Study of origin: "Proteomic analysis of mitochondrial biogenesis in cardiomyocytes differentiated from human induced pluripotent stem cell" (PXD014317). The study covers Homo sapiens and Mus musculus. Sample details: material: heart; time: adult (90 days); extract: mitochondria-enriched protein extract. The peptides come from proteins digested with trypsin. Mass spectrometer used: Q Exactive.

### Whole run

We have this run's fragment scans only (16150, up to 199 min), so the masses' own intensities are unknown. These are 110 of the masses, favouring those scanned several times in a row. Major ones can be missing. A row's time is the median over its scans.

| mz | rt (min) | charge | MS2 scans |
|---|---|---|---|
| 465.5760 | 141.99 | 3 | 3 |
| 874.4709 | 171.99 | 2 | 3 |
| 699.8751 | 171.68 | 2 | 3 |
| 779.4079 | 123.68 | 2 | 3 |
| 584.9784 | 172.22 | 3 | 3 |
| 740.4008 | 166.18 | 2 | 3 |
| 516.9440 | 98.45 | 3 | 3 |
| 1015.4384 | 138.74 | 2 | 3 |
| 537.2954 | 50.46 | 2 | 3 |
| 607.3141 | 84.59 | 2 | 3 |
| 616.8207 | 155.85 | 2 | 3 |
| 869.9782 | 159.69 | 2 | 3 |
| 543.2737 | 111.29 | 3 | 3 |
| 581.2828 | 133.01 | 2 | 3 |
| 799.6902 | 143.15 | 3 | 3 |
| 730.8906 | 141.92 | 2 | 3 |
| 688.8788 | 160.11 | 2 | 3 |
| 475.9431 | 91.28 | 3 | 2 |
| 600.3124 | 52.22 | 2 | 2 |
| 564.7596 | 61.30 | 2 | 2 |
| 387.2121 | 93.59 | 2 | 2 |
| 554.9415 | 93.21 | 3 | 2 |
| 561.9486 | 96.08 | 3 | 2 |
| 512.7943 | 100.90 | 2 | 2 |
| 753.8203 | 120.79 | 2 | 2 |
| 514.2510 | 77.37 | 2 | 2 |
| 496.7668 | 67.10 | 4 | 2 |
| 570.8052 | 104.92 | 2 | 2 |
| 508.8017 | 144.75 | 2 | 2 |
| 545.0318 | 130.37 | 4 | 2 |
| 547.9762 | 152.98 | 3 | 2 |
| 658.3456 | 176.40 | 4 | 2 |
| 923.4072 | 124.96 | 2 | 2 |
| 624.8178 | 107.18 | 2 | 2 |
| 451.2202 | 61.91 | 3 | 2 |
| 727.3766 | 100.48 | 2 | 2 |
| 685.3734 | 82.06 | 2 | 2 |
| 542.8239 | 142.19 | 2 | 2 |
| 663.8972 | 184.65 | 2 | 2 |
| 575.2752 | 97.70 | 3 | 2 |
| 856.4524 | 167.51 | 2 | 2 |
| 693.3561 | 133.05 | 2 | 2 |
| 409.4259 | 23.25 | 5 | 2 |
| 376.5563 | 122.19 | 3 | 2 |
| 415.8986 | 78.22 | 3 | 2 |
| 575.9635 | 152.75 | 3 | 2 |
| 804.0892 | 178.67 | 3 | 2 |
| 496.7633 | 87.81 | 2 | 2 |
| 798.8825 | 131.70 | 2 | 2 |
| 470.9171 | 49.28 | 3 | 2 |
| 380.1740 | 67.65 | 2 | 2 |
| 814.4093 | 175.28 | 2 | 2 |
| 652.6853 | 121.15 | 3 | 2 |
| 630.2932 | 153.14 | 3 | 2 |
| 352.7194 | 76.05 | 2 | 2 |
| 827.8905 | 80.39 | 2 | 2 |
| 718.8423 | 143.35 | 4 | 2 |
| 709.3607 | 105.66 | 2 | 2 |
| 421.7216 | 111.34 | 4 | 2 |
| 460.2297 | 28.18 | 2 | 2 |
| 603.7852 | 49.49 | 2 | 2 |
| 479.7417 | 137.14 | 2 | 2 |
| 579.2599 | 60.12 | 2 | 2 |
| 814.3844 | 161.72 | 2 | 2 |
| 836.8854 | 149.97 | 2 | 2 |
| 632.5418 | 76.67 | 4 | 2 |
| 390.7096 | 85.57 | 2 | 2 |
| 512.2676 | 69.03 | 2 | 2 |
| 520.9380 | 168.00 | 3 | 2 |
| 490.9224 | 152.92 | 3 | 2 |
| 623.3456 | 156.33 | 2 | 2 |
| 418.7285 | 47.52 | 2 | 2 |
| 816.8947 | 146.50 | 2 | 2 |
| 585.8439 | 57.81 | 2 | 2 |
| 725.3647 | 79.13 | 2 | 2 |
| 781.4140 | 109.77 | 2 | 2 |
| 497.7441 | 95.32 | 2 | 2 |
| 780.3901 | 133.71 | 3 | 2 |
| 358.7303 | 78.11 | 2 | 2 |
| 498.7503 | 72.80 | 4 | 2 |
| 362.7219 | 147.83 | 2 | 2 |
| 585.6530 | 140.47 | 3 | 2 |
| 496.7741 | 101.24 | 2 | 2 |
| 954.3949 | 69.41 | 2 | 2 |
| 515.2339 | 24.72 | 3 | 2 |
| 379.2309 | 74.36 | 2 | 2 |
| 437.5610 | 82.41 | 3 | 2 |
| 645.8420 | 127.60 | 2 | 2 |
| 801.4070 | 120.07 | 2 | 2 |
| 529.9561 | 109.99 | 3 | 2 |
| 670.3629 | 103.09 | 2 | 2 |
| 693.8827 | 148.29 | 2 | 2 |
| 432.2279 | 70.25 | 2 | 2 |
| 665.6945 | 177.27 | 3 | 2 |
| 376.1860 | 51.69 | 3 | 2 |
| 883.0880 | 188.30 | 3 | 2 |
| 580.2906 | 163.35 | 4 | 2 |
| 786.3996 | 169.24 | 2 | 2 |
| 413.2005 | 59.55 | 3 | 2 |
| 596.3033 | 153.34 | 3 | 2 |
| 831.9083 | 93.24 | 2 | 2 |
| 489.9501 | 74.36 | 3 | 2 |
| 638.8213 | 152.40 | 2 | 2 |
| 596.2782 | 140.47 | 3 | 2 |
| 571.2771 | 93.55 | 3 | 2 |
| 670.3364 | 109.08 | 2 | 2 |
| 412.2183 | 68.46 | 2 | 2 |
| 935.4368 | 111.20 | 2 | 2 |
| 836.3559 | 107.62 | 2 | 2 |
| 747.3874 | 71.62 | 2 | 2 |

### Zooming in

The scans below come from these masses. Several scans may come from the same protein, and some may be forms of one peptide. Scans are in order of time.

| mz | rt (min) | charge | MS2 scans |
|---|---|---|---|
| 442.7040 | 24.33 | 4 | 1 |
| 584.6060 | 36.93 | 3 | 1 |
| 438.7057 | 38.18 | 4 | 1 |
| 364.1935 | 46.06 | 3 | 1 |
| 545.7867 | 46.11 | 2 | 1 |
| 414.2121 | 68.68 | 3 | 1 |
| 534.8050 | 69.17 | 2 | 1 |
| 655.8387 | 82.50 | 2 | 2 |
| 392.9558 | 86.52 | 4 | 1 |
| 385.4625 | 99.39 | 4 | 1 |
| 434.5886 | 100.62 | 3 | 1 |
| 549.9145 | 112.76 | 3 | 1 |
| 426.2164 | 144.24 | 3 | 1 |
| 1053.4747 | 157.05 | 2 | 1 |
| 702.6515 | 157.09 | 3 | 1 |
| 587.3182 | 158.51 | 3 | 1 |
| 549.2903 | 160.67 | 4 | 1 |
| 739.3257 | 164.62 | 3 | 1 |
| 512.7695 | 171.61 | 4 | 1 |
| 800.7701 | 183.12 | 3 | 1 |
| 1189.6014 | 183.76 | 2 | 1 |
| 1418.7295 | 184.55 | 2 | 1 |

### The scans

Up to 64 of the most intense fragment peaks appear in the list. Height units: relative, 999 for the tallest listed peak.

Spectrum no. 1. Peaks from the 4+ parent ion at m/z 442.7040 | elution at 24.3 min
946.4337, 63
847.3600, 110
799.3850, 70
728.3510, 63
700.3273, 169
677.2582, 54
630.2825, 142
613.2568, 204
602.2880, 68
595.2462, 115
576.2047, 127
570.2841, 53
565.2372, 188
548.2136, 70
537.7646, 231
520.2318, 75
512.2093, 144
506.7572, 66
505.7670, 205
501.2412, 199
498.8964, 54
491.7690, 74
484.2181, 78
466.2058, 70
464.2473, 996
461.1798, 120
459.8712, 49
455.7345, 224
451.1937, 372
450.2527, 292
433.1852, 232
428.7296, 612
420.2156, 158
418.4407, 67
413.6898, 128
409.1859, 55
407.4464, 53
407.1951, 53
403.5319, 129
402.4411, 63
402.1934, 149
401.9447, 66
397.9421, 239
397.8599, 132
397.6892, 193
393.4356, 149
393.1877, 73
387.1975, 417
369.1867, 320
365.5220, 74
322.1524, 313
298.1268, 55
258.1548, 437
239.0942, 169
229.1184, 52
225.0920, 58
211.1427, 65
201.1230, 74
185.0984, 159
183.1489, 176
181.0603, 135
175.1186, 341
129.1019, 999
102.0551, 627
Identified fragments: {"b8++": 464.2473, "imm(E)": 102.0551, "b7++": 428.7296, "y2-CH4SO": 258.1548, "y3-CH4SO": 387.1975, "y3": 451.1937, "y1": 175.1186, "y2": 322.1524, "y3-H2O": 433.1852, "b9++": 537.7646, "b8-NH3++": 455.7345, "y4-CH4SO": 501.2412, "y4": 565.2372, "b7-NH3++": 420.2156, "y5-CH4SO": 630.2825, "y4-NH3": 548.2136, "b10++": 602.2880, "b2-NH3": 211.1427, "y5-NH3": 677.2582}
Peptide: KVEEVRDAM(+15.99)ENEM(+15.99)R - high, 99%
Source protein: MICOS complex subunit Mic60 (Immt, Q8CAQ8)

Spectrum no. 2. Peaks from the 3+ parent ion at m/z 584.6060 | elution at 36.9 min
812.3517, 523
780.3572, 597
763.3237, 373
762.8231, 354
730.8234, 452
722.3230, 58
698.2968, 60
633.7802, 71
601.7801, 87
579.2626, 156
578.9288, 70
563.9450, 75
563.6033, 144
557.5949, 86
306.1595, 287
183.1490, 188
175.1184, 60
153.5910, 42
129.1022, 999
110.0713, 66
Identified fragments: {"y13-CH4SO++": 780.3572, "y13++": 812.3517, "y12-CH4SO++": 730.8234, "y12++ 13C": 763.3237, "y12++": 762.8231, "y2": 306.1595, "y10-CH4SO++": 601.7801, "y10++": 633.7802, "precursor-NH3+++": 578.9288, "y11++": 698.2968, "y1": 175.1184}
Peptide: KVEEVRDAM(+15.99)ENEMR - fairly high, 85%
Source protein: MICOS complex subunit Mic60 (Immt, Q8CAQ8)

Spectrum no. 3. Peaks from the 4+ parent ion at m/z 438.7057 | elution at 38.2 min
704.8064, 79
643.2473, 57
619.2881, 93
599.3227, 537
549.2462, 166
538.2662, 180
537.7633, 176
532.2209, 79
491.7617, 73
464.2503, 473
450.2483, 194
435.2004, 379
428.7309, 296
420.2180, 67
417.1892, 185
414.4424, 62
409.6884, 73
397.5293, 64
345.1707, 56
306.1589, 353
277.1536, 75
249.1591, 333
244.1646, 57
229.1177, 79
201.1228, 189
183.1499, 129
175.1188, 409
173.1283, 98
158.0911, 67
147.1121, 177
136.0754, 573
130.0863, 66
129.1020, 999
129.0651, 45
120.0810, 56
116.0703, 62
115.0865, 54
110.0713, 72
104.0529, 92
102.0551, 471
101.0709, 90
Compared with scan 1, this peptide measures about 15.99 Da lighter. Recurring here: that scan's b7++, b8++, b9++ and y1. Moved by the same mass: that scan's y2 to 306.1589, y3 to 435.2004, y4 to 549.2462.
Identified fragments: {"b8++": 464.2503, "imm(E)": 102.0551, "y1": 175.1188, "y3": 435.2004, "y2": 306.1589, "b7++": 428.7309, "y3-H2O": 417.1892, "b9++ 13C": 538.2662, "b9++": 537.7633, "y4": 549.2462, "imm(M)": 104.0529, "y4-NH3": 532.2209, "b7-NH3++": 420.2180, "y1-NH3": 158.0911}
Peptide: KVEEVRDAM(+15.99)ENEMR - high, 99%
Source protein: MICOS complex subunit Mic60 (Immt, Q8CAQ8)

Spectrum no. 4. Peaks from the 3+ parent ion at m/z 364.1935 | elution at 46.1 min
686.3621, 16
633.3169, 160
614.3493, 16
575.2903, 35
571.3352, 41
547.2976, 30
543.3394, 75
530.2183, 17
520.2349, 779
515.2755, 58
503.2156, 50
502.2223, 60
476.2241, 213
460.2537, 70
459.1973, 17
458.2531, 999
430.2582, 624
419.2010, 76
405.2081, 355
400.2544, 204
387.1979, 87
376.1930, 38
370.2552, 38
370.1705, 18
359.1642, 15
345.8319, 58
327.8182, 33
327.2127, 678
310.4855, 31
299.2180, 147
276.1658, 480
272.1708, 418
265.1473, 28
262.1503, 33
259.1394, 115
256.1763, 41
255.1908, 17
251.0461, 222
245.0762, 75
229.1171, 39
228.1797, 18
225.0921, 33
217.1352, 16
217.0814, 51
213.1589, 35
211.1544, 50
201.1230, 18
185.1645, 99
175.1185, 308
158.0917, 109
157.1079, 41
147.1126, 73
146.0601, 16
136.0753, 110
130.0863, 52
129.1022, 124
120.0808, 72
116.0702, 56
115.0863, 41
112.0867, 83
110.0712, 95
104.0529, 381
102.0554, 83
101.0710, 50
Identified fragments: {"b4": 458.2531, "y4": 520.2349, "b3": 327.2127, "a4": 430.2582, "y2": 276.1658, "imm(M)": 104.0529, "y3": 405.2081, "y1": 175.1185, "y5": 633.3169, "a3": 299.2180, "y2-NH3": 259.1394, "y1-NH3": 158.0917, "y3-H2O": 387.1979, "imm(E)": 102.0554, "imm(R-NH3)": 112.0867, "internal DE": 245.0762, "a5": 543.3394, "b2-NH3++": 120.0808, "y4-H2O": 502.2223, "internal DE-CO": 217.0814, "y1-H2O": 157.1079, "b2": 256.1763, "b5": 571.3352, "internal ID": 229.1171, "internal ID-CO": 201.1230, "a2": 228.1797, "b6": 686.3621}
Peptide: RVAMIDETR - high, 99%
Source protein: MICOS complex subunit Mic60 (Immt, Q8CAQ8)

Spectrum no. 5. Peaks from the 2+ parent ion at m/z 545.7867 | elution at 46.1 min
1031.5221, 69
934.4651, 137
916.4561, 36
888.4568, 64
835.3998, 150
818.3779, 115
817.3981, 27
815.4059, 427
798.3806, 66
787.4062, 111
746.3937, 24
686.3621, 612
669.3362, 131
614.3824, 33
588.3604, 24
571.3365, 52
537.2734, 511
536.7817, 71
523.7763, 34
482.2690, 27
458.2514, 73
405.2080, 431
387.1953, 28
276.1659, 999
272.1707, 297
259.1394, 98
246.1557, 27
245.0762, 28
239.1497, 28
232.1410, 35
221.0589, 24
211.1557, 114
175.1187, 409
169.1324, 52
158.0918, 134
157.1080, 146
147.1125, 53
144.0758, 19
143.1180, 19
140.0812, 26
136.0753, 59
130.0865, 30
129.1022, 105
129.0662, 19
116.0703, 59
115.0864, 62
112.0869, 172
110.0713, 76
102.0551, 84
Same neutral mass as scan 4, at another charge and at about the same time. Recurring here: scan 4's b4, b5, b6, y1, y2 and y3.
Identified fragments: {"y2": 276.1659, "b6": 686.3621, "precursor-NH3++": 537.2734, "y3": 405.2080, "b7": 815.4059, "y1": 175.1187, "imm(R-NH3)": 112.0869, "y7": 835.3998, "y1-H2O": 157.1080, "y8": 934.4651, "y1-NH3": 158.0918, "b6-NH3": 669.3362, "a7": 787.4062, "y2-NH3": 259.1394, "imm(E)": 102.0551, "b4": 458.2514, "precursor-H2O++": 536.7817, "b7-NH3": 798.3806, "a8": 888.4568, "b5": 571.3365, "b8": 916.4561, "y3-H2O": 387.1953, "b2-NH3": 239.1497, "internal DE": 245.0762}
Peptide: RVAMIDETR - high, 99%
Source protein: MICOS complex subunit Mic60 (Immt, Q8CAQ8)

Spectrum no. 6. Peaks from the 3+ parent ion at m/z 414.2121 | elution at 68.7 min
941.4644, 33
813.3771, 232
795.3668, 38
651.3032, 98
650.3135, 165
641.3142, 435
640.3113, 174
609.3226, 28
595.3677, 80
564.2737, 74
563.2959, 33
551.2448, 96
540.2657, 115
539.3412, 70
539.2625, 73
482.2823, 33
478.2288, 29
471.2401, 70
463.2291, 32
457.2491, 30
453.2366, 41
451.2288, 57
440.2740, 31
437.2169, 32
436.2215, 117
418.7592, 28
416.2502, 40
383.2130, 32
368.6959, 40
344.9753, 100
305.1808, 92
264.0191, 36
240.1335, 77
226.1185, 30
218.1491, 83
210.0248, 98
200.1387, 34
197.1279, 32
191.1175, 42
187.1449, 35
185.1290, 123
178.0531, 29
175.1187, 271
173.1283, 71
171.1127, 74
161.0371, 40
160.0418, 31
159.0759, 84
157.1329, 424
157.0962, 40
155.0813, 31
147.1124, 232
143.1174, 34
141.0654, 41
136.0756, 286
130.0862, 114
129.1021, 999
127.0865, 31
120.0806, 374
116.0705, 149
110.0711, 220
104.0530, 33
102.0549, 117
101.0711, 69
Identified fragments: {"y1-H2O": 129.1021, "imm(Y)": 136.0756, "y7": 813.3771, "y1": 147.1124, "y6": 650.3135, "imm(E)": 102.0549, "y4": 436.2215, "y1-NH3": 130.0862, "y5": 551.2448, "y3": 305.1808, "y2": 218.1491, "y10++": 564.2737, "b2": 171.1127, "y8++": 471.2401, "y7-H2O": 795.3668, "y2-H2O": 200.1387, "a2": 143.1174, "y8": 941.4644, "imm(M)": 104.0530, "internal GEKY": 478.2288}
Peptide: IGEKYVDMSAK - high, 99%
Source protein: ATP synthase peripheral stalk subunit OSCP, mitochondrial (Atp5po, Q9DB20)

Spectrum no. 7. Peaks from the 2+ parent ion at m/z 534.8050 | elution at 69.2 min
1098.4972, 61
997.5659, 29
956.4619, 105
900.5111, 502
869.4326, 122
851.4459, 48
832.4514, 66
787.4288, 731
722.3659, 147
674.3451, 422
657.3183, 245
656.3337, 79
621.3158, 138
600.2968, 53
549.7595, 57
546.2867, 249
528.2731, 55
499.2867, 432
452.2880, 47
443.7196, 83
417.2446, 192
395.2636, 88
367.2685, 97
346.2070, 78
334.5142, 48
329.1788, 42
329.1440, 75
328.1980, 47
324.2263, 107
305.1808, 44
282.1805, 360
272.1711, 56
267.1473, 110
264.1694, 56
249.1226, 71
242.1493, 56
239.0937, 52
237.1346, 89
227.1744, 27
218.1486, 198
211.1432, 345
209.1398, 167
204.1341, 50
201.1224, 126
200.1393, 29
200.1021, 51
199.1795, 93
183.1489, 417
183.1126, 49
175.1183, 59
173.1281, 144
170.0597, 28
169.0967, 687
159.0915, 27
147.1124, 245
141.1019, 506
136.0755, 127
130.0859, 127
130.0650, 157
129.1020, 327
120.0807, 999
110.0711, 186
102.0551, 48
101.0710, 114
Identified fragments: {"y7": 787.4288, "b2": 169.0967, "a2": 141.1019, "y8": 900.5111, "y9++": 499.2867, "y6": 674.3451, "internal PL-CO": 183.1489, "b3": 282.1805, "internal PL": 211.1432, "y1-H2O": 129.1020, "y5": 546.2867, "y1": 147.1124, "y6-NH3": 657.3183, "y2": 218.1486, "y4": 417.2446, "y1-NH3": 130.0859, "y2-NH3": 201.1224, "imm(Q)": 101.0710, "internal PLL": 324.2263, "a4": 367.2685, "internal LL-CO": 199.1795, "b4": 395.2636, "y6-H2O": 656.3337, "y3": 346.2070, "internal QEA": 329.1440, "internal LQ": 242.1493, "b3-H2O": 264.1694, "y5-H2O": 528.2731, "internal AQ": 200.1021, "imm(E)": 102.0551, "internal PLLQ": 452.2880, "y3-H2O": 328.1980, "y3-NH3": 329.1788, "y2-H2O": 200.1393, "y9": 997.5659, "internal LL": 227.1744}
Peptide: APLLQEAQAK - high, 99%
Source protein: 5'-nucleotidase domain-containing protein 3 (Nt5dc3, Q3UHB1)
Another precursor seems to contribute: ISFTGSTATGK (2+), giving y2 204.1341, y3 305.1808, y7 621.3158, y8 722.3659, y9 869.4326, y10 956.4619

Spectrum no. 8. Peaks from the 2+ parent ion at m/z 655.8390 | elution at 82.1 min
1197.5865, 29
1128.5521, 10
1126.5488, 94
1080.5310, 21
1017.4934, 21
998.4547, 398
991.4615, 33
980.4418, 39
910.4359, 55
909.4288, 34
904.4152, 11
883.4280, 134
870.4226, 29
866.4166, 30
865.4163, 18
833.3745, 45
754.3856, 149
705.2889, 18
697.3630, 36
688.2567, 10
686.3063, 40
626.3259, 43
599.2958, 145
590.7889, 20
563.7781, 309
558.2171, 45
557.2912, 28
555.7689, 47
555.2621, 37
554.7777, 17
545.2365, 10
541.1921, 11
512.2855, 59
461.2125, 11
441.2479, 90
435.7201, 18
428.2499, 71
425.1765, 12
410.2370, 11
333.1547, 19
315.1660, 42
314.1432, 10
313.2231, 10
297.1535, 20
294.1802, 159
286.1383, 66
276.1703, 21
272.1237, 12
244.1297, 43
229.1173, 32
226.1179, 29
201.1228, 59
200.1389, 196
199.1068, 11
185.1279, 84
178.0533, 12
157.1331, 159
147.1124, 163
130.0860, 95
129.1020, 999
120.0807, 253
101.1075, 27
Identified fragments: {"y1-H2O": 129.1020, "y9": 998.4547, "y10++": 563.7781, "imm(F)": 120.0807, "internal AK": 200.1389, "y1": 147.1124, "a2": 157.1331, "y2": 294.1802, "y7": 754.3856, "y11++": 599.2958, "y8": 883.4280, "y1-NH3": 130.0860, "y10": 1126.5488, "y3": 441.2479, "b2": 185.1279, "b4": 428.2499, "y4": 512.2855, "y10-NH3++ 13C": 555.7689, "y5": 626.3259, "internal KD": 244.1297, "internal AKD": 315.1660, "y9-H2O": 980.4418, "y10-NH3++": 555.2621, "y6": 697.3630, "y11": 1197.5865, "b9": 870.4226, "b5": 557.2912, "imm(K)": 101.1075, "b10": 1017.4934, "y2-H2O": 276.1703, "y11-NH3++": 590.7889, "internal NAF": 333.1547, "b9++": 435.7201, "y8-H2O": 865.4163, "y10-H2O++": 554.7777, "b4-H2O": 410.2370, "internal GANA": 314.1432, "b3": 313.2231}
Peptide: IAKDEGANAFFK - high, 99%
Source protein: ADP/ATP translocase 1 (Slc25a4, P48962)

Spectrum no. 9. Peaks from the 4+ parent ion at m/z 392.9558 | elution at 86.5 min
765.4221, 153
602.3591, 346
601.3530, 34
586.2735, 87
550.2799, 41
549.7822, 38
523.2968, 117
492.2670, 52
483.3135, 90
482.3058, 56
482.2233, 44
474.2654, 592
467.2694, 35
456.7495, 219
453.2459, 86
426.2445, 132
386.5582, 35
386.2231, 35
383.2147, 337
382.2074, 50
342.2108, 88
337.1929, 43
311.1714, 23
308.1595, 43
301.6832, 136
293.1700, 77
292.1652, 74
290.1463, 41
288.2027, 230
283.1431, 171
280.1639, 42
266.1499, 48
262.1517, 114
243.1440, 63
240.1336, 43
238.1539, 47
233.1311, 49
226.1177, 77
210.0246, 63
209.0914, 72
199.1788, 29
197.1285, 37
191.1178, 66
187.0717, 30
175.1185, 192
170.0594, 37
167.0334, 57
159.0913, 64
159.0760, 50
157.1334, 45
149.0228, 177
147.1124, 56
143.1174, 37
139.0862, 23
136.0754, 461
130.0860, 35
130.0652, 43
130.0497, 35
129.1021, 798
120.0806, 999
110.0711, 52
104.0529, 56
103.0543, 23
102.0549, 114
Identified fragments: {"imm(F)": 120.0806, "y4": 474.2654, "imm(Y)": 136.0754, "y5": 602.3591, "y6++": 383.2147, "y2": 288.2027, "y7++": 456.7495, "y1": 175.1185, "y6": 765.4221, "y5++": 301.6832, "imm(E)": 102.0549, "b3": 342.2108, "b4-H2O": 453.2459, "y5-NH3++": 293.1700, "b2-NH3": 226.1177, "internal YK": 292.1652, "b2": 243.1440, "y8++": 492.2670, "internal DA-CO": 159.0760, "y9++ 13C": 550.2799, "y9++": 549.7822, "internal DA": 187.0717}
Peptide: NKVEDAFYKGELR - high, 99%
Source protein: Mitochondrial transcription rescue factor 1 (Mtres1, Q9CQF4)

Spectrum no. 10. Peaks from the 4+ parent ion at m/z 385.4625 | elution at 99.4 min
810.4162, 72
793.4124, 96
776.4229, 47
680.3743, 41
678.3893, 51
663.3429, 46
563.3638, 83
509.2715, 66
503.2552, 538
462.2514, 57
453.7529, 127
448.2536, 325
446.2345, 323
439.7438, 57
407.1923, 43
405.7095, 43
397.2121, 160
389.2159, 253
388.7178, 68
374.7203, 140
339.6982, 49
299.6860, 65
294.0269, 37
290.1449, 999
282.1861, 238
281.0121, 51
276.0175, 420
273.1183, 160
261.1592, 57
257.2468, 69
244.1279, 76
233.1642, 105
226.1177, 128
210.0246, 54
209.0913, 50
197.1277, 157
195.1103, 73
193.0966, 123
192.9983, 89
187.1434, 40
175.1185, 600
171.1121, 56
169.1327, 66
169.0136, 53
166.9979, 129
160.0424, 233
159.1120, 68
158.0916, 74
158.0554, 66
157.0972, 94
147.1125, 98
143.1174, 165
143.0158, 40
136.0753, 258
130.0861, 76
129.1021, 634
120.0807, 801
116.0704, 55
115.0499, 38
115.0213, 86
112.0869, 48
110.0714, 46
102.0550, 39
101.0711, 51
Identified fragments: {"y2": 290.1449, "imm(F)": 120.0807, "internal GV-CO": 129.1021, "y1": 175.1185, "y5": 503.2552, "y4": 446.2345, "imm(Y)": 136.0753, "y3": 389.2159, "internal LG-CO": 143.1174, "y2-NH3": 273.1183, "b2-H2O": 226.1177, "internal LF-CO": 233.1642, "internal GV": 157.0972, "b2": 244.1279, "y1-NH3": 158.0916, "y3++": 195.1103, "b6++": 388.7178, "internal LF": 261.1592, "b7++": 462.2514, "internal LG": 171.1121, "imm(Q)": 101.0711, "imm(R-NH3)": 112.0869, "b6": 776.4229, "b5": 663.3429, "b3": 407.1923, "internal GG": 115.0499}
Peptide: DKYKQLFLGGVDR - low, 50%; else DKYKQIFLGGVDR - low, 50%
These differ only by I and L, which have the same mass.
Source protein: ADP/ATP translocase 1 (Slc25a4, P48962)

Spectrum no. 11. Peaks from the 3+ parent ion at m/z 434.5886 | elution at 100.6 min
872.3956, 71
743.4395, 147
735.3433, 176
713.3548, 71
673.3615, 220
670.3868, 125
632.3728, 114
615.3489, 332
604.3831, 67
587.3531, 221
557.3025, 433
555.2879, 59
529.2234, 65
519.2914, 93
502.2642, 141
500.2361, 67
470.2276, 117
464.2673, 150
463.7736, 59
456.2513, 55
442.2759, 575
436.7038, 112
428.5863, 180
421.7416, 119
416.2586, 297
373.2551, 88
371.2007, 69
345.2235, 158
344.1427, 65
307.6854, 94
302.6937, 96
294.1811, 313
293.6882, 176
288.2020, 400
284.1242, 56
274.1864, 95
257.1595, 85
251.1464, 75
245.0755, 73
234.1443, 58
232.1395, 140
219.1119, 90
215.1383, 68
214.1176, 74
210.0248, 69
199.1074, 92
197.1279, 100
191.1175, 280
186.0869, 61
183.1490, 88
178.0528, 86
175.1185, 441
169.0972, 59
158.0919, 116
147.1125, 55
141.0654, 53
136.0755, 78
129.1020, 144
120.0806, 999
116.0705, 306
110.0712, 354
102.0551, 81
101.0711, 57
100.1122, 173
Identified fragments: {"y1": 175.1185, "b5": 557.3025, "y2": 288.2020, "y6-NH3": 615.3489, "precursor-H2O+++": 428.5863, "y3": 345.2235, "y5-NH3": 502.2642, "b6": 670.3868, "y1-NH3": 158.0919, "y6": 632.3728, "y6-H2O++": 307.6854, "y5": 519.2914, "y5-H2O++": 251.1464}
Peptide: (+42.01)-MAALKLLSSGLR - fairly high, 90%
Source protein: Succinyl-CoA:3-ketoacid coenzyme A transferase 1, mitochondrial (Oxct1, Q9D0K2)

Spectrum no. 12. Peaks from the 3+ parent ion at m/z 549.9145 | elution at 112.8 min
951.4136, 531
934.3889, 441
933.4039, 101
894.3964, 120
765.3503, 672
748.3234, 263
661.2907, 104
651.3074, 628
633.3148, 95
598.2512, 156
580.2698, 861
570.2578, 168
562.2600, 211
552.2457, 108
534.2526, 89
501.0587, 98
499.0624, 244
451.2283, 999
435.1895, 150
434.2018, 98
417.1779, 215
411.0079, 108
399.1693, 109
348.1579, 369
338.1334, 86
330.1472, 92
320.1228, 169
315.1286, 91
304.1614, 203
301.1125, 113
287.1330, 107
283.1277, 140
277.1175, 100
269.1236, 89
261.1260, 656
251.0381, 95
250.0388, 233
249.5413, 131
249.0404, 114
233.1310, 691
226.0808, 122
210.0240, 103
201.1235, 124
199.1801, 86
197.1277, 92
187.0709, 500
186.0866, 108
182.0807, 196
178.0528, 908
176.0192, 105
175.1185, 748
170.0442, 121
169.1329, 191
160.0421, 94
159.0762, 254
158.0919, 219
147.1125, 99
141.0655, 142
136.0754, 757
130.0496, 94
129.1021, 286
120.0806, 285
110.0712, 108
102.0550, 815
Identified fragments: {"y3": 451.2283, "y4": 580.2698, "imm(E)": 102.0550, "imm(Y)": 136.0754, "y1": 175.1185, "a2": 233.1310, "y6": 765.3503, "b2": 261.1260, "y5": 651.3074, "y8": 951.4136, "internal GE": 187.0709, "y8-NH3": 934.3889, "b3": 348.1579, "imm(F)": 120.0806, "y6-NH3": 748.3234, "internal GE-CO": 159.0762, "y1-NH3": 158.0919, "b4-H2O": 417.1779, "y4-H2O": 562.2600, "y2": 304.1614, "internal SSY-H2O": 320.1228, "a5": 570.2578, "b5": 598.2512, "b4": 435.1895, "internal IS": 201.1235, "y7": 894.3964, "internal GEN": 301.1125, "internal NA": 186.0866, "y2-NH3": 287.1330, "y8-H2O": 933.4039, "internal EF": 277.1175, "y3-NH3": 434.2018, "b3-H2O": 330.1472, "b2-CH4SO": 197.1277, "internal ENA": 315.1286, "b5-CH4SO": 534.2526, "internal SSY": 338.1334}
Peptide: M(+15.99)ISSYVGENAEFER - high, 99%
Source protein: Succinyl-CoA:3-ketoacid coenzyme A transferase 1, mitochondrial (Oxct1, Q9D0K2)

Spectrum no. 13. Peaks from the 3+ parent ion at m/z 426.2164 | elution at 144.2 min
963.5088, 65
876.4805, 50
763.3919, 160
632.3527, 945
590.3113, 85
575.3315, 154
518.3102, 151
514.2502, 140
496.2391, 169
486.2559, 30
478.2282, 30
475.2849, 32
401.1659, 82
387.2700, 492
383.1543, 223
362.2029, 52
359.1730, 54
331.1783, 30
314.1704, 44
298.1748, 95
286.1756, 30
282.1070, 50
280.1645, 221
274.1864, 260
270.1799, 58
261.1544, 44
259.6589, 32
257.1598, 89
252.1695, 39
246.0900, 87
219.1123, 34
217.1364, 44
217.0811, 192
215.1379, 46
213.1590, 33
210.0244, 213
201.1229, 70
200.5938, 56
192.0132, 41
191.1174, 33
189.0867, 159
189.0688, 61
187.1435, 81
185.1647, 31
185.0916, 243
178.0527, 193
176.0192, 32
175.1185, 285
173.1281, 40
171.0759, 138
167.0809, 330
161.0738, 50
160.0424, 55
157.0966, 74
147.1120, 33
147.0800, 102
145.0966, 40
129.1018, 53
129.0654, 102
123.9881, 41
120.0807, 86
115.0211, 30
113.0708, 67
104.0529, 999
Identified fragments: {"imm(M)": 104.0529, "y6": 632.3527, "y3": 387.2700, "internal PS-H2O": 167.0809, "y1": 175.1185, "y2": 274.1864, "internal PS": 185.0916, "b4-H2O": 383.1543, "internal PSI-H2O": 280.1645, "b2": 217.0811, "b5-H2O": 496.2391, "y7": 763.3919, "a2": 189.0867, "y5": 575.3315, "y4": 518.3102, "b5": 514.2502, "internal PSI": 298.1748, "y2-NH3": 257.1598, "internal MGG": 246.0900, "b4": 401.1659, "internal PS-CO": 157.0966, "internal SI": 201.1229, "y9": 963.5088, "internal MG": 189.0688, "internal IMGG": 359.1730, "internal MG-CO": 161.0738, "y8": 876.4805, "internal SI-CO": 173.1281, "internal IV": 213.1590, "y4++": 259.6589, "internal IV-CO": 185.1647, "a5": 486.2559}
Peptide: TDPSIMGGMIVR - high, 99%
Source protein: ATP synthase peripheral stalk subunit OSCP, mitochondrial (Atp5po, Q9DB20)

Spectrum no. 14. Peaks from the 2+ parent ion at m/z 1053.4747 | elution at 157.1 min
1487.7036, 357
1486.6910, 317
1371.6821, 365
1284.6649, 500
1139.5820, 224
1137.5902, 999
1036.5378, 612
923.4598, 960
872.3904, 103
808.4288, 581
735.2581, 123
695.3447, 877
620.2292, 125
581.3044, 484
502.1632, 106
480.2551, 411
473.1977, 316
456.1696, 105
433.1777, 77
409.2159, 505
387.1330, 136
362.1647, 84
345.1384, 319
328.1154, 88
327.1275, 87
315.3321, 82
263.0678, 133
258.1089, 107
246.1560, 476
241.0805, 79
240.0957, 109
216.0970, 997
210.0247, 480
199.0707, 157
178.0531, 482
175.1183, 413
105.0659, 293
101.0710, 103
Identified fragments: {"y10": 1137.5902, "b2": 216.0970, "y8": 923.4598, "y6": 695.3447, "y9": 1036.5378, "y7": 808.4288, "y3": 409.2159, "y11": 1284.6649, "y5": 581.3044, "y2": 246.1560, "y1": 175.1183, "y4": 480.2551, "y12": 1371.6821, "y13 13C": 1487.7036, "b3": 345.1384, "y13": 1486.6910, "b4": 473.1977, "b2-NH3": 199.0707, "internal M(+15.99)D": 263.0678, "b5": 620.2292, "b6": 735.2581, "internal QE-H2O": 240.0957, "internal QE": 258.1089, "b4-NH3": 456.1696, "y15-H2O++": 872.3904, "imm(Q)": 101.0710, "b3-NH3": 328.1154, "b3-H2O": 327.1275}
Peptide: SQEQM(+15.99)DSFTLDINTAYAR - high, 99%
Source protein: MICOS complex subunit Mic60 (Immt, Q8CAQ8)

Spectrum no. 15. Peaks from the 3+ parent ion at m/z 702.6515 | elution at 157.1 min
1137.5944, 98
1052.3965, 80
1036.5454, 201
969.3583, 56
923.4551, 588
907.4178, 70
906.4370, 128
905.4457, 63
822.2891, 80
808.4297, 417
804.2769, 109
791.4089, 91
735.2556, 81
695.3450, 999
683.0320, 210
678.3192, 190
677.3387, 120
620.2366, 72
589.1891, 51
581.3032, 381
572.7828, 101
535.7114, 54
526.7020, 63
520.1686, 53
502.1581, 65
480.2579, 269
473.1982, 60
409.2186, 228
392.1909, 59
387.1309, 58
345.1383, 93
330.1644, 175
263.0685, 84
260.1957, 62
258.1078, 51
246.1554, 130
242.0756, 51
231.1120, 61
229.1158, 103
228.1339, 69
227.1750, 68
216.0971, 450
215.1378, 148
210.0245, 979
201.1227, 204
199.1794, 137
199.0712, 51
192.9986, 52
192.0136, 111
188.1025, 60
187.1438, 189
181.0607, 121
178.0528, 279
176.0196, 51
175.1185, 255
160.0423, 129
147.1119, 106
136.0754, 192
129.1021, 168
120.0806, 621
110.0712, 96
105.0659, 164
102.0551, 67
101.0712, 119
The same neutral mass as scan 14, in a different charge state and at about the same time. Shared peaks include scan 14's y3, y4, y5, y6, y7, y8, y9 and y10.
Identified fragments: {"y6": 695.3450, "imm(F)": 120.0806, "y8": 923.4551, "b2": 216.0971, "y7": 808.4297, "y5": 581.3032, "y4": 480.2579, "y1": 175.1185, "y3": 409.2186, "internal LD-CO": 201.1227, "y9": 1036.5454, "imm(Y)": 136.0754, "y6-NH3": 678.3192, "internal TL-CO": 187.1438, "internal TLD": 330.1644, "internal TL": 215.1378, "y2": 246.1554, "y8-NH3": 906.4370, "y6-H2O": 677.3387, "imm(Q)": 101.0712, "b7-H2O": 804.2769, "internal LD": 229.1158, "y10": 1137.5944, "b3": 345.1383, "y7-NH3": 791.4089, "internal M(+15.99)D": 263.0685, "b6": 735.2556, "b7": 822.2891, "b9-H2O": 1052.3965, "b5": 620.2366, "internal IN": 228.1339, "imm(E)": 102.0551, "y8-H2O": 905.4457, "b4": 473.1982, "a2": 188.1025, "y3-NH3": 392.1909, "b8": 969.3583, "internal EQM(+15.99)D": 520.1686, "b2-NH3": 199.0712, "internal QE": 258.1078}
Peptide: SQEQM(+15.99)DSFTLDINTAYAR - high, 99%
Source protein: MICOS complex subunit Mic60 (Immt, Q8CAQ8)

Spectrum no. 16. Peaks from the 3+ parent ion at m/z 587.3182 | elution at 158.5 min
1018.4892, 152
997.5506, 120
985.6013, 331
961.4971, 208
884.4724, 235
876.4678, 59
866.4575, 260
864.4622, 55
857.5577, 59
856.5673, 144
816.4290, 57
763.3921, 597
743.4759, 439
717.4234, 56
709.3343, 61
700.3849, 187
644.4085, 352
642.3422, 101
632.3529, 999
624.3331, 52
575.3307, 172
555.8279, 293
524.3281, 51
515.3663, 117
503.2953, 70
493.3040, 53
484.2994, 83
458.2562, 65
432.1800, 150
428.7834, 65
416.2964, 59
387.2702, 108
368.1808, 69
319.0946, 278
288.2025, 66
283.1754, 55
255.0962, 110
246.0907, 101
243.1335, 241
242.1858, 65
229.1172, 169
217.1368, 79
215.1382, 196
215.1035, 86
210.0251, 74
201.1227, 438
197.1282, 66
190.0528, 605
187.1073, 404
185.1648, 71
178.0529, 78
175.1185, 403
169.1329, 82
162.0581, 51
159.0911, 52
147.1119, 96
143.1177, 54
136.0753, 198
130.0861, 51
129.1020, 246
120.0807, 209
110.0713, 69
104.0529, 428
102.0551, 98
Against scan 13, the neutral mass is about 483.31 Da heavier. The peaks in common include scan 13's y1, y3, y5, y6 and y7. Shifted by that mass: that scan's b2 to 700.3849 (b6 here), b4 to 884.4724 (b8 here), b5 to 997.5506 (b9 here).
Identified fragments: {"y6": 632.3529, "y7": 763.3921, "imm(M)": 104.0529, "y1": 175.1185, "b8-H2O": 866.4575, "b2": 243.1335, "b8": 884.4724, "a2": 215.1382, "b6": 700.3849, "y5": 575.3307, "b9": 997.5506, "y3": 387.2702, "internal MGG": 246.0907, "imm(E)": 102.0551, "internal IKTD": 458.2562}
Peptide: LEIKTDPSIMGGMIVR - high, 99%
Source protein: ATP synthase peripheral stalk subunit OSCP, mitochondrial (Atp5po, Q9DB20)

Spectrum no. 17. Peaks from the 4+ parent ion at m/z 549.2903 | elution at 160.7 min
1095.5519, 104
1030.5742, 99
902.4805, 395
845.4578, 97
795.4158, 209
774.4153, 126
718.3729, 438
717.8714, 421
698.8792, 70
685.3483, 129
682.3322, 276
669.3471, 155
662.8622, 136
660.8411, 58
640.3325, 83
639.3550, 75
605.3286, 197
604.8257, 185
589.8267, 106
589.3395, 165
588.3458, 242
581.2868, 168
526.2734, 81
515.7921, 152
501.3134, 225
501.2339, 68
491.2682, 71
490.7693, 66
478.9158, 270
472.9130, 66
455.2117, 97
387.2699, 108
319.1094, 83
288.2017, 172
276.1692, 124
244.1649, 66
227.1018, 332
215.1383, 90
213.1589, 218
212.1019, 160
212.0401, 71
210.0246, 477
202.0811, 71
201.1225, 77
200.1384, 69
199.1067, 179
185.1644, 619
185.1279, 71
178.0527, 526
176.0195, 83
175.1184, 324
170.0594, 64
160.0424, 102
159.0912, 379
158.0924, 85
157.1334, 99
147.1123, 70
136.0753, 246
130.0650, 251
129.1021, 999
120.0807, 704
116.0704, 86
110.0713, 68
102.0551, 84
Identified fragments: {"imm(F)": 120.0807, "y8": 902.4805, "imm(W)": 159.0912, "y1": 175.1184, "y5": 588.3458, "y4": 501.3134, "y2": 288.2017, "y9++": 515.7921, "y11++": 662.8622, "b7": 685.3483, "y6": 774.4153, "y3": 387.2699, "a2": 157.1334, "y9": 1030.5742, "y7": 845.4578, "y1-NH3": 158.0924, "imm(E)": 102.0551, "b2": 185.1279}
Peptide: IAKDEGANAFFKGAWSNVLR - high, 99%
Source protein: ADP/ATP translocase 1 (Slc25a4, P48962)

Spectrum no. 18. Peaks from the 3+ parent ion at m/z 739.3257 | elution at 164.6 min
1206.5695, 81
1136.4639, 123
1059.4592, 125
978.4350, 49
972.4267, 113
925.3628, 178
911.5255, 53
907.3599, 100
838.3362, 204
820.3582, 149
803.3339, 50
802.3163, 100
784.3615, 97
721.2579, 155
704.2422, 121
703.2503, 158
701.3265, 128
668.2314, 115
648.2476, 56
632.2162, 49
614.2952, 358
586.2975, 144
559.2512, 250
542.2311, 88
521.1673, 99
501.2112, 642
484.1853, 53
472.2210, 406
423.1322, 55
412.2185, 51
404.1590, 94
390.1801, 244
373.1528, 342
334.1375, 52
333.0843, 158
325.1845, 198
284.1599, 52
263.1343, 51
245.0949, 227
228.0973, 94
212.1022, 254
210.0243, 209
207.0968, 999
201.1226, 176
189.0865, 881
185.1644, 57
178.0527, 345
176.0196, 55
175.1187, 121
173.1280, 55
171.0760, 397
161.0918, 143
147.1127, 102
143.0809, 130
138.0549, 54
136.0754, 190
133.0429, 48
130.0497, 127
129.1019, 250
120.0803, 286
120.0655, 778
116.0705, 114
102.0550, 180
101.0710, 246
Identified fragments: {"y2": 207.0968, "b2": 189.0865, "y1": 120.0655, "internal PM(+15.99)QQ": 501.2112, "internal PNLM(+15.99)": 472.2210, "b2-H2O": 171.0760, "internal PM(+15.99)QQI": 614.2952, "internal PM(+15.99)Q": 373.1528, "imm(F)": 120.0803, "imm(Q)": 101.0710, "b8": 838.3362, "internal PNL": 325.1845, "y1-H2O": 102.0550, "b9": 925.3628, "internal GC(+57.02)D": 333.0843, "b7-H2O": 721.2579, "a2": 161.0918, "internal PM(+15.99)QQIS": 701.3265, "b11": 1136.4639, "b6": 668.2314, "b9-H2O": 907.3599, "b5": 521.1673, "b3-H2O": 228.0973, "internal M(+15.99)QQ": 404.1590, "internal C(+57.02)DF": 423.1322, "internal DFA": 334.1375, "internal VSP": 284.1599, "internal SPNL": 412.2185, "imm(C(cam))": 133.0429}
Peptide: STGC(+57.02)DFAVSPNLM(+15.99)PM(+15.99)QQIST - fairly high, 90%
Source protein: Succinyl-CoA:3-ketoacid coenzyme A transferase 1, mitochondrial (Oxct1, Q9D0K2)

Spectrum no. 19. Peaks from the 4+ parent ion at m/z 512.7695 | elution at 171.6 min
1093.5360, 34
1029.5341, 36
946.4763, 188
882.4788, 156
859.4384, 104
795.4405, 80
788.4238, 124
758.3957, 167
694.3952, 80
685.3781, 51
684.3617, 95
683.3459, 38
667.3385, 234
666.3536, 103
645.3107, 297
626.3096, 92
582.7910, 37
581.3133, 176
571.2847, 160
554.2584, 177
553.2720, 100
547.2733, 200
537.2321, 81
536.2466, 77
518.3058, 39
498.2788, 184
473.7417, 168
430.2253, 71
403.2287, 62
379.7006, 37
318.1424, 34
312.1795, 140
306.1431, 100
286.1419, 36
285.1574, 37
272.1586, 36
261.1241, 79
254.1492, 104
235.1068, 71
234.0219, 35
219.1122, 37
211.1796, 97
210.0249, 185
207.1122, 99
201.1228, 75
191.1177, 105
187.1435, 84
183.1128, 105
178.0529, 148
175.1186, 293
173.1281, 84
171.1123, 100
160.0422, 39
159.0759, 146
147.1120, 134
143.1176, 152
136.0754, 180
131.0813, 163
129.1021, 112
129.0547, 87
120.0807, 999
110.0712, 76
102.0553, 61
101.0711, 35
Identified fragments: {"imm(F)": 120.0807, "y5": 645.3107, "y1": 175.1186, "b7-NH3": 667.3385, "y9++": 547.2733, "y8": 946.4763, "y4": 498.2788, "b6-NH3": 554.2584, "y5-CH4SO": 581.3133, "y8++": 473.7417, "y6": 758.3957, "internal SA-CO": 131.0813, "b6": 571.2847, "y8-CH4SO": 882.4788, "a2": 143.1176, "internal SA": 159.0759, "y2": 312.1795, "internal AF-CO": 191.1177, "internal IS-H2O": 183.1128, "internal ISA-H2O": 254.1492, "y7": 859.4384, "b7-H2O": 666.3536, "internal SAF": 306.1431, "b6-H2O": 553.2720, "b2": 171.1123, "internal FS-CO": 207.1122, "b7": 684.3617, "y11++": 626.3096, "internal IS-CO": 173.1281, "y6-CH4SO": 694.3952, "y7-CH4SO": 795.4405, "internal IM(+15.99)": 261.1241, "imm(H)": 110.0712, "internal IS": 201.1228, "internal FS": 235.1068, "y7++": 430.2253, "b3": 285.1574, "y10++": 582.7910, "y6++": 379.7006, "internal AF": 219.1122, "internal ISA": 272.1586, "imm(Q)": 101.0711, "y9": 1093.5360}
Peptide: LGNTQGIISAFSTIM(+15.99)SVHR - high, 99%
Source protein: ATP synthase peripheral stalk subunit OSCP, mitochondrial (Atp5po, Q9DB20)

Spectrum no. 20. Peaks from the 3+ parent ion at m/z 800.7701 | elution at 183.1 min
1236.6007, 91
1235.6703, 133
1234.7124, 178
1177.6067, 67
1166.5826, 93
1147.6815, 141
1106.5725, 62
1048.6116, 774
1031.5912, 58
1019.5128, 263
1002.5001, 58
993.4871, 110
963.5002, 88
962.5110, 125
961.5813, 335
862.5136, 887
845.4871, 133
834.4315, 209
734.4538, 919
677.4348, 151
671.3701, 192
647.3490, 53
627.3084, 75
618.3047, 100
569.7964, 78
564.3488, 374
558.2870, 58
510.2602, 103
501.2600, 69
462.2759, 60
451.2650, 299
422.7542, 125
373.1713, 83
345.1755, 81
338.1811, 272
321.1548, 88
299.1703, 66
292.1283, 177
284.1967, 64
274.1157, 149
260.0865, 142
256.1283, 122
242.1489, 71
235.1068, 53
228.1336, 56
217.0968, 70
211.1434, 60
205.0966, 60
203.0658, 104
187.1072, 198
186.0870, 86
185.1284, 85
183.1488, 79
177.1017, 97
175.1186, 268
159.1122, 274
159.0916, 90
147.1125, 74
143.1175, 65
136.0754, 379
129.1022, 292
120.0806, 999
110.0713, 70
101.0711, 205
Identified fragments: {"imm(F)": 120.0806, "y6": 734.4538, "y7": 862.5136, "y9": 1048.6116, "imm(Y)": 136.0754, "y4": 564.3488, "y8": 961.5813, "y3": 451.2650, "internal SV-CO": 159.1122, "y2": 338.1811, "y1": 175.1186, "b10": 1019.5128, "b8": 834.4315, "imm(Q)": 101.0711, "internal SV": 187.1072, "b7": 671.3701, "y11": 1234.7124, "internal YQ": 292.1283, "y5": 677.4348, "b3": 260.0865, "y10": 1147.6815, "y7-NH3": 845.4871, "b2": 203.0658, "b10++": 510.2602, "b12-H2O++": 618.3047, "internal GF-CO": 177.1017, "b11": 1166.5826, "y2-NH3": 321.1548, "internal QG": 186.0870, "b4": 373.1713, "a4": 345.1755, "b12++": 627.3084, "internal FS-H2O": 217.0968, "b5": 501.2600, "internal QGI": 299.1703, "internal GII": 284.1967, "internal GF": 205.0966, "b6": 558.2870, "y9-NH3": 1031.5912, "internal VQ": 228.1336, "internal FS": 235.1068}
Peptide: SDGLKGLYQGFSVSVQGIIIYR - high, 99%
Source protein: ADP/ATP translocase 1 (Slc25a4, P48962)

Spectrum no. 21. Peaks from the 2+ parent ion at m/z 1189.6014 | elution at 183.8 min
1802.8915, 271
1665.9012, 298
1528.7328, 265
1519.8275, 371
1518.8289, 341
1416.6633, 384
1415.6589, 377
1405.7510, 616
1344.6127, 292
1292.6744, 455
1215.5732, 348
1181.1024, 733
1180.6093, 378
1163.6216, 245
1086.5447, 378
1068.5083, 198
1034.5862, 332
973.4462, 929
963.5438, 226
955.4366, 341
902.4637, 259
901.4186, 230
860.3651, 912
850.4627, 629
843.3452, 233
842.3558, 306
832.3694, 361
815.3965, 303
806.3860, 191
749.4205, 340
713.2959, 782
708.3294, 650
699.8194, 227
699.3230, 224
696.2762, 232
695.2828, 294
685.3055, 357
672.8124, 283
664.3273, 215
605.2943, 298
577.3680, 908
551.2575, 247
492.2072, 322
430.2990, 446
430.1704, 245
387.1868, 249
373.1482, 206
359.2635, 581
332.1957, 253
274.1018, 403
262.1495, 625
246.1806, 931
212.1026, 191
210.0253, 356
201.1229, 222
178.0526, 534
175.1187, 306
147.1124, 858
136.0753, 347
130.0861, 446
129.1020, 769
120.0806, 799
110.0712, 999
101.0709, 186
Identified fragments: {"imm(H)": 110.0712, "y2": 246.1806, "b8": 973.4462, "b7": 860.3651, "y5": 577.3680, "y1": 147.1124, "imm(F)": 120.0806, "b6": 713.2959, "y1-H2O": 129.1020, "b12++": 708.3294, "y8": 850.4627, "y13": 1405.7510, "y3": 359.2635, "y12": 1292.6744, "y1-NH3": 130.0861, "y4": 430.2990, "internal TGD": 274.1018, "b12 13C": 1416.6633, "b12": 1415.6589, "y14 13C": 1519.8275, "a7": 832.3694, "a6": 685.3055, "b10": 1215.5732, "b8-H2O": 955.4366, "y14": 1518.8289, "y7": 749.4205, "y10": 1034.5862, "b7-H2O": 842.3558, "b14++": 815.3965, "y15": 1665.9012, "b6-H2O": 695.2828, "b11": 1344.6127, "b11++": 672.8124, "b13": 1528.7328, "internal FAL": 332.1957, "internal ITGD": 387.1868, "b4-H2O": 430.1704, "y11": 1163.6216, "b7-NH3": 843.3452, "b6-NH3": 696.2762, "b16++": 901.4186, "b12-NH3++": 699.8194, "y9": 963.5438, "b12-H2O++": 699.3230, "b3-H2O": 373.1482, "b9-H2O": 1068.5083, "b14-H2O++": 806.3860, "imm(Q)": 101.0709}
Peptide: EFNGQHFILEEAITGDFALVK - high, 99%
Source protein: Succinyl-CoA:3-ketoacid coenzyme A transferase 1, mitochondrial (Oxct1, Q9D0K2)

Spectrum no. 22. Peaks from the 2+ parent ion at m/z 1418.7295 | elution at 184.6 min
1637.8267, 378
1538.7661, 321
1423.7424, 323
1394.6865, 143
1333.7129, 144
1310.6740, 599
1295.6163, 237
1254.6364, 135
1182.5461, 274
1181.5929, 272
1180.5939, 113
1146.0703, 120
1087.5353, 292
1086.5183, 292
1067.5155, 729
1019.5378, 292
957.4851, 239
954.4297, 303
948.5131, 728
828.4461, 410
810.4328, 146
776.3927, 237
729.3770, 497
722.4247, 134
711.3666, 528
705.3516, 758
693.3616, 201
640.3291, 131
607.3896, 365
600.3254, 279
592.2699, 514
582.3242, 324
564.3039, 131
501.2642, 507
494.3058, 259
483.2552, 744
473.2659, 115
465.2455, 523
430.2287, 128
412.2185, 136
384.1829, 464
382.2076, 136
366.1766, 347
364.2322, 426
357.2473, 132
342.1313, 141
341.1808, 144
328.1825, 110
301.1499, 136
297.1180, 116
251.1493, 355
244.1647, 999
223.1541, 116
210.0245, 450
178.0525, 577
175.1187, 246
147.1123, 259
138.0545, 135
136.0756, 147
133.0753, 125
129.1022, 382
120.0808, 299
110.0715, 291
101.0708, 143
Identified fragments: {"y2": 244.1647, "internal PEDIHI": 705.3516, "b6-H2O": 483.2552, "y8": 948.5131, "y12": 1310.6740, "b8-H2O": 711.3666, "internal PEDIH": 592.2699, "b6": 501.2642, "b8": 729.3770, "b5-H2O": 384.1829, "internal IHI": 364.2322, "b9": 828.4461, "y1-H2O": 129.1022, "y15": 1637.8267, "y5": 607.3896, "internal IH": 251.1493, "internal DIH": 366.1766, "b7-H2O": 582.3242, "y13": 1423.7424, "y14": 1538.7661, "imm(F)": 120.0808, "y9": 1019.5378, "b11": 1086.5183, "imm(H)": 110.0715, "b7": 600.3254, "b12-H2O": 1181.5929, "y4": 494.3058, "y1": 147.1123, "b10": 957.4851, "b9-H2O": 810.4328, "b4": 301.1499, "y6": 722.4247, "y3": 357.2473, "internal IH-CO": 223.1541, "a6": 473.2659, "internal VVE": 328.1825}
Peptide: AAGTTVVEVEEIVDIGSFAPEDIHIPK - high, 99%
Source protein: Succinyl-CoA:3-ketoacid coenzyme A transferase 1, mitochondrial (Oxct1, Q9D0K2)

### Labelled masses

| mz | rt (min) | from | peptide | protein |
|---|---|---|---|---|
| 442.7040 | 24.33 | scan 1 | KVEEVRDAM(+15.99)ENEM(+15.99)R | Immt |
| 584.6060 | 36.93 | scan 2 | KVEEVRDAM(+15.99)ENEMR | Immt |
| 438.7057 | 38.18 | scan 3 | KVEEVRDAM(+15.99)ENEMR | Immt |
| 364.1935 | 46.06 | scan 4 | RVAMIDETR | Immt |
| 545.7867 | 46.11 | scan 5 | RVAMIDETR | Immt |
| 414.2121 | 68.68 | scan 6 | IGEKYVDMSAK | Atp5po |
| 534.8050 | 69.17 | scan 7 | APLLQEAQAK | Nt5dc3 |
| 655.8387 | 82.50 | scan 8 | IAKDEGANAFFK | Slc25a4 |
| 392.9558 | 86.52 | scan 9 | NKVEDAFYKGELR | Mtres1 |
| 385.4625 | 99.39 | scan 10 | DKYKQLFLGGVDR (I or L uncertain) | Slc25a4 |
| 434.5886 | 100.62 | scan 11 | (+42.01)-MAALKLLSSGLR | Oxct1 |
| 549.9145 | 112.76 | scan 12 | M(+15.99)ISSYVGENAEFER | Oxct1 |
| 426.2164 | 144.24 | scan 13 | TDPSIMGGMIVR | Atp5po |
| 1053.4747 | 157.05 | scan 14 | SQEQM(+15.99)DSFTLDINTAYAR | Immt |
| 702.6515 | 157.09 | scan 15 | SQEQM(+15.99)DSFTLDINTAYAR | Immt |
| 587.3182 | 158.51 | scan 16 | LEIKTDPSIMGGMIVR | Atp5po |
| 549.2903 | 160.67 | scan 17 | IAKDEGANAFFKGAWSNVLR | Slc25a4 |
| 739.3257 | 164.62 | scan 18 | STGC(+57.02)DFAVSPNLM(+15.99)PM(+15.99)QQIST | Oxct1 |
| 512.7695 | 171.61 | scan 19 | LGNTQGIISAFSTIM(+15.99)SVHR | Atp5po |
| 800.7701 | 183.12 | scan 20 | SDGLKGLYQGFSVSVQGIIIYR | Slc25a4 |
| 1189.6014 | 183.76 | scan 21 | EFNGQHFILEEAITGDFALVK | Oxct1 |
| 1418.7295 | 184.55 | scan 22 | AAGTTVVEVEEIVDIGSFAPEDIHIPK | Oxct1 |

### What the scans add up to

- Scans 1, 2, 3, 4, 5, 14 and 15: 3 peptides of MICOS complex subunit Mic60 (Immt, Q8CAQ8). These scans cover residues 466-479, 527-544 and 643-651 of its 757 residues.
- Scans 6, 13, 16 and 19: 4 peptides of ATP synthase peripheral stalk subunit OSCP, mitochondrial (Atp5po, Q9DB20). These scans cover residues 118-136 and 173-199 of its 213 residues.
- Scans 8, 10, 17 and 20: 4 peptides of ADP/ATP translocase 1 (Slc25a4, P48962). These scans cover residues 93-105, 167-188 and 261-280 of its 298 residues.
- Scans 11, 12, 18, 21 and 22: 5 peptides of Succinyl-CoA:3-ketoacid coenzyme A transferase 1, mitochondrial (Oxct1, Q9D0K2). These scans cover residues 1-12, 111-124, 191-211, 237-263 and 501-520 of its 520 residues.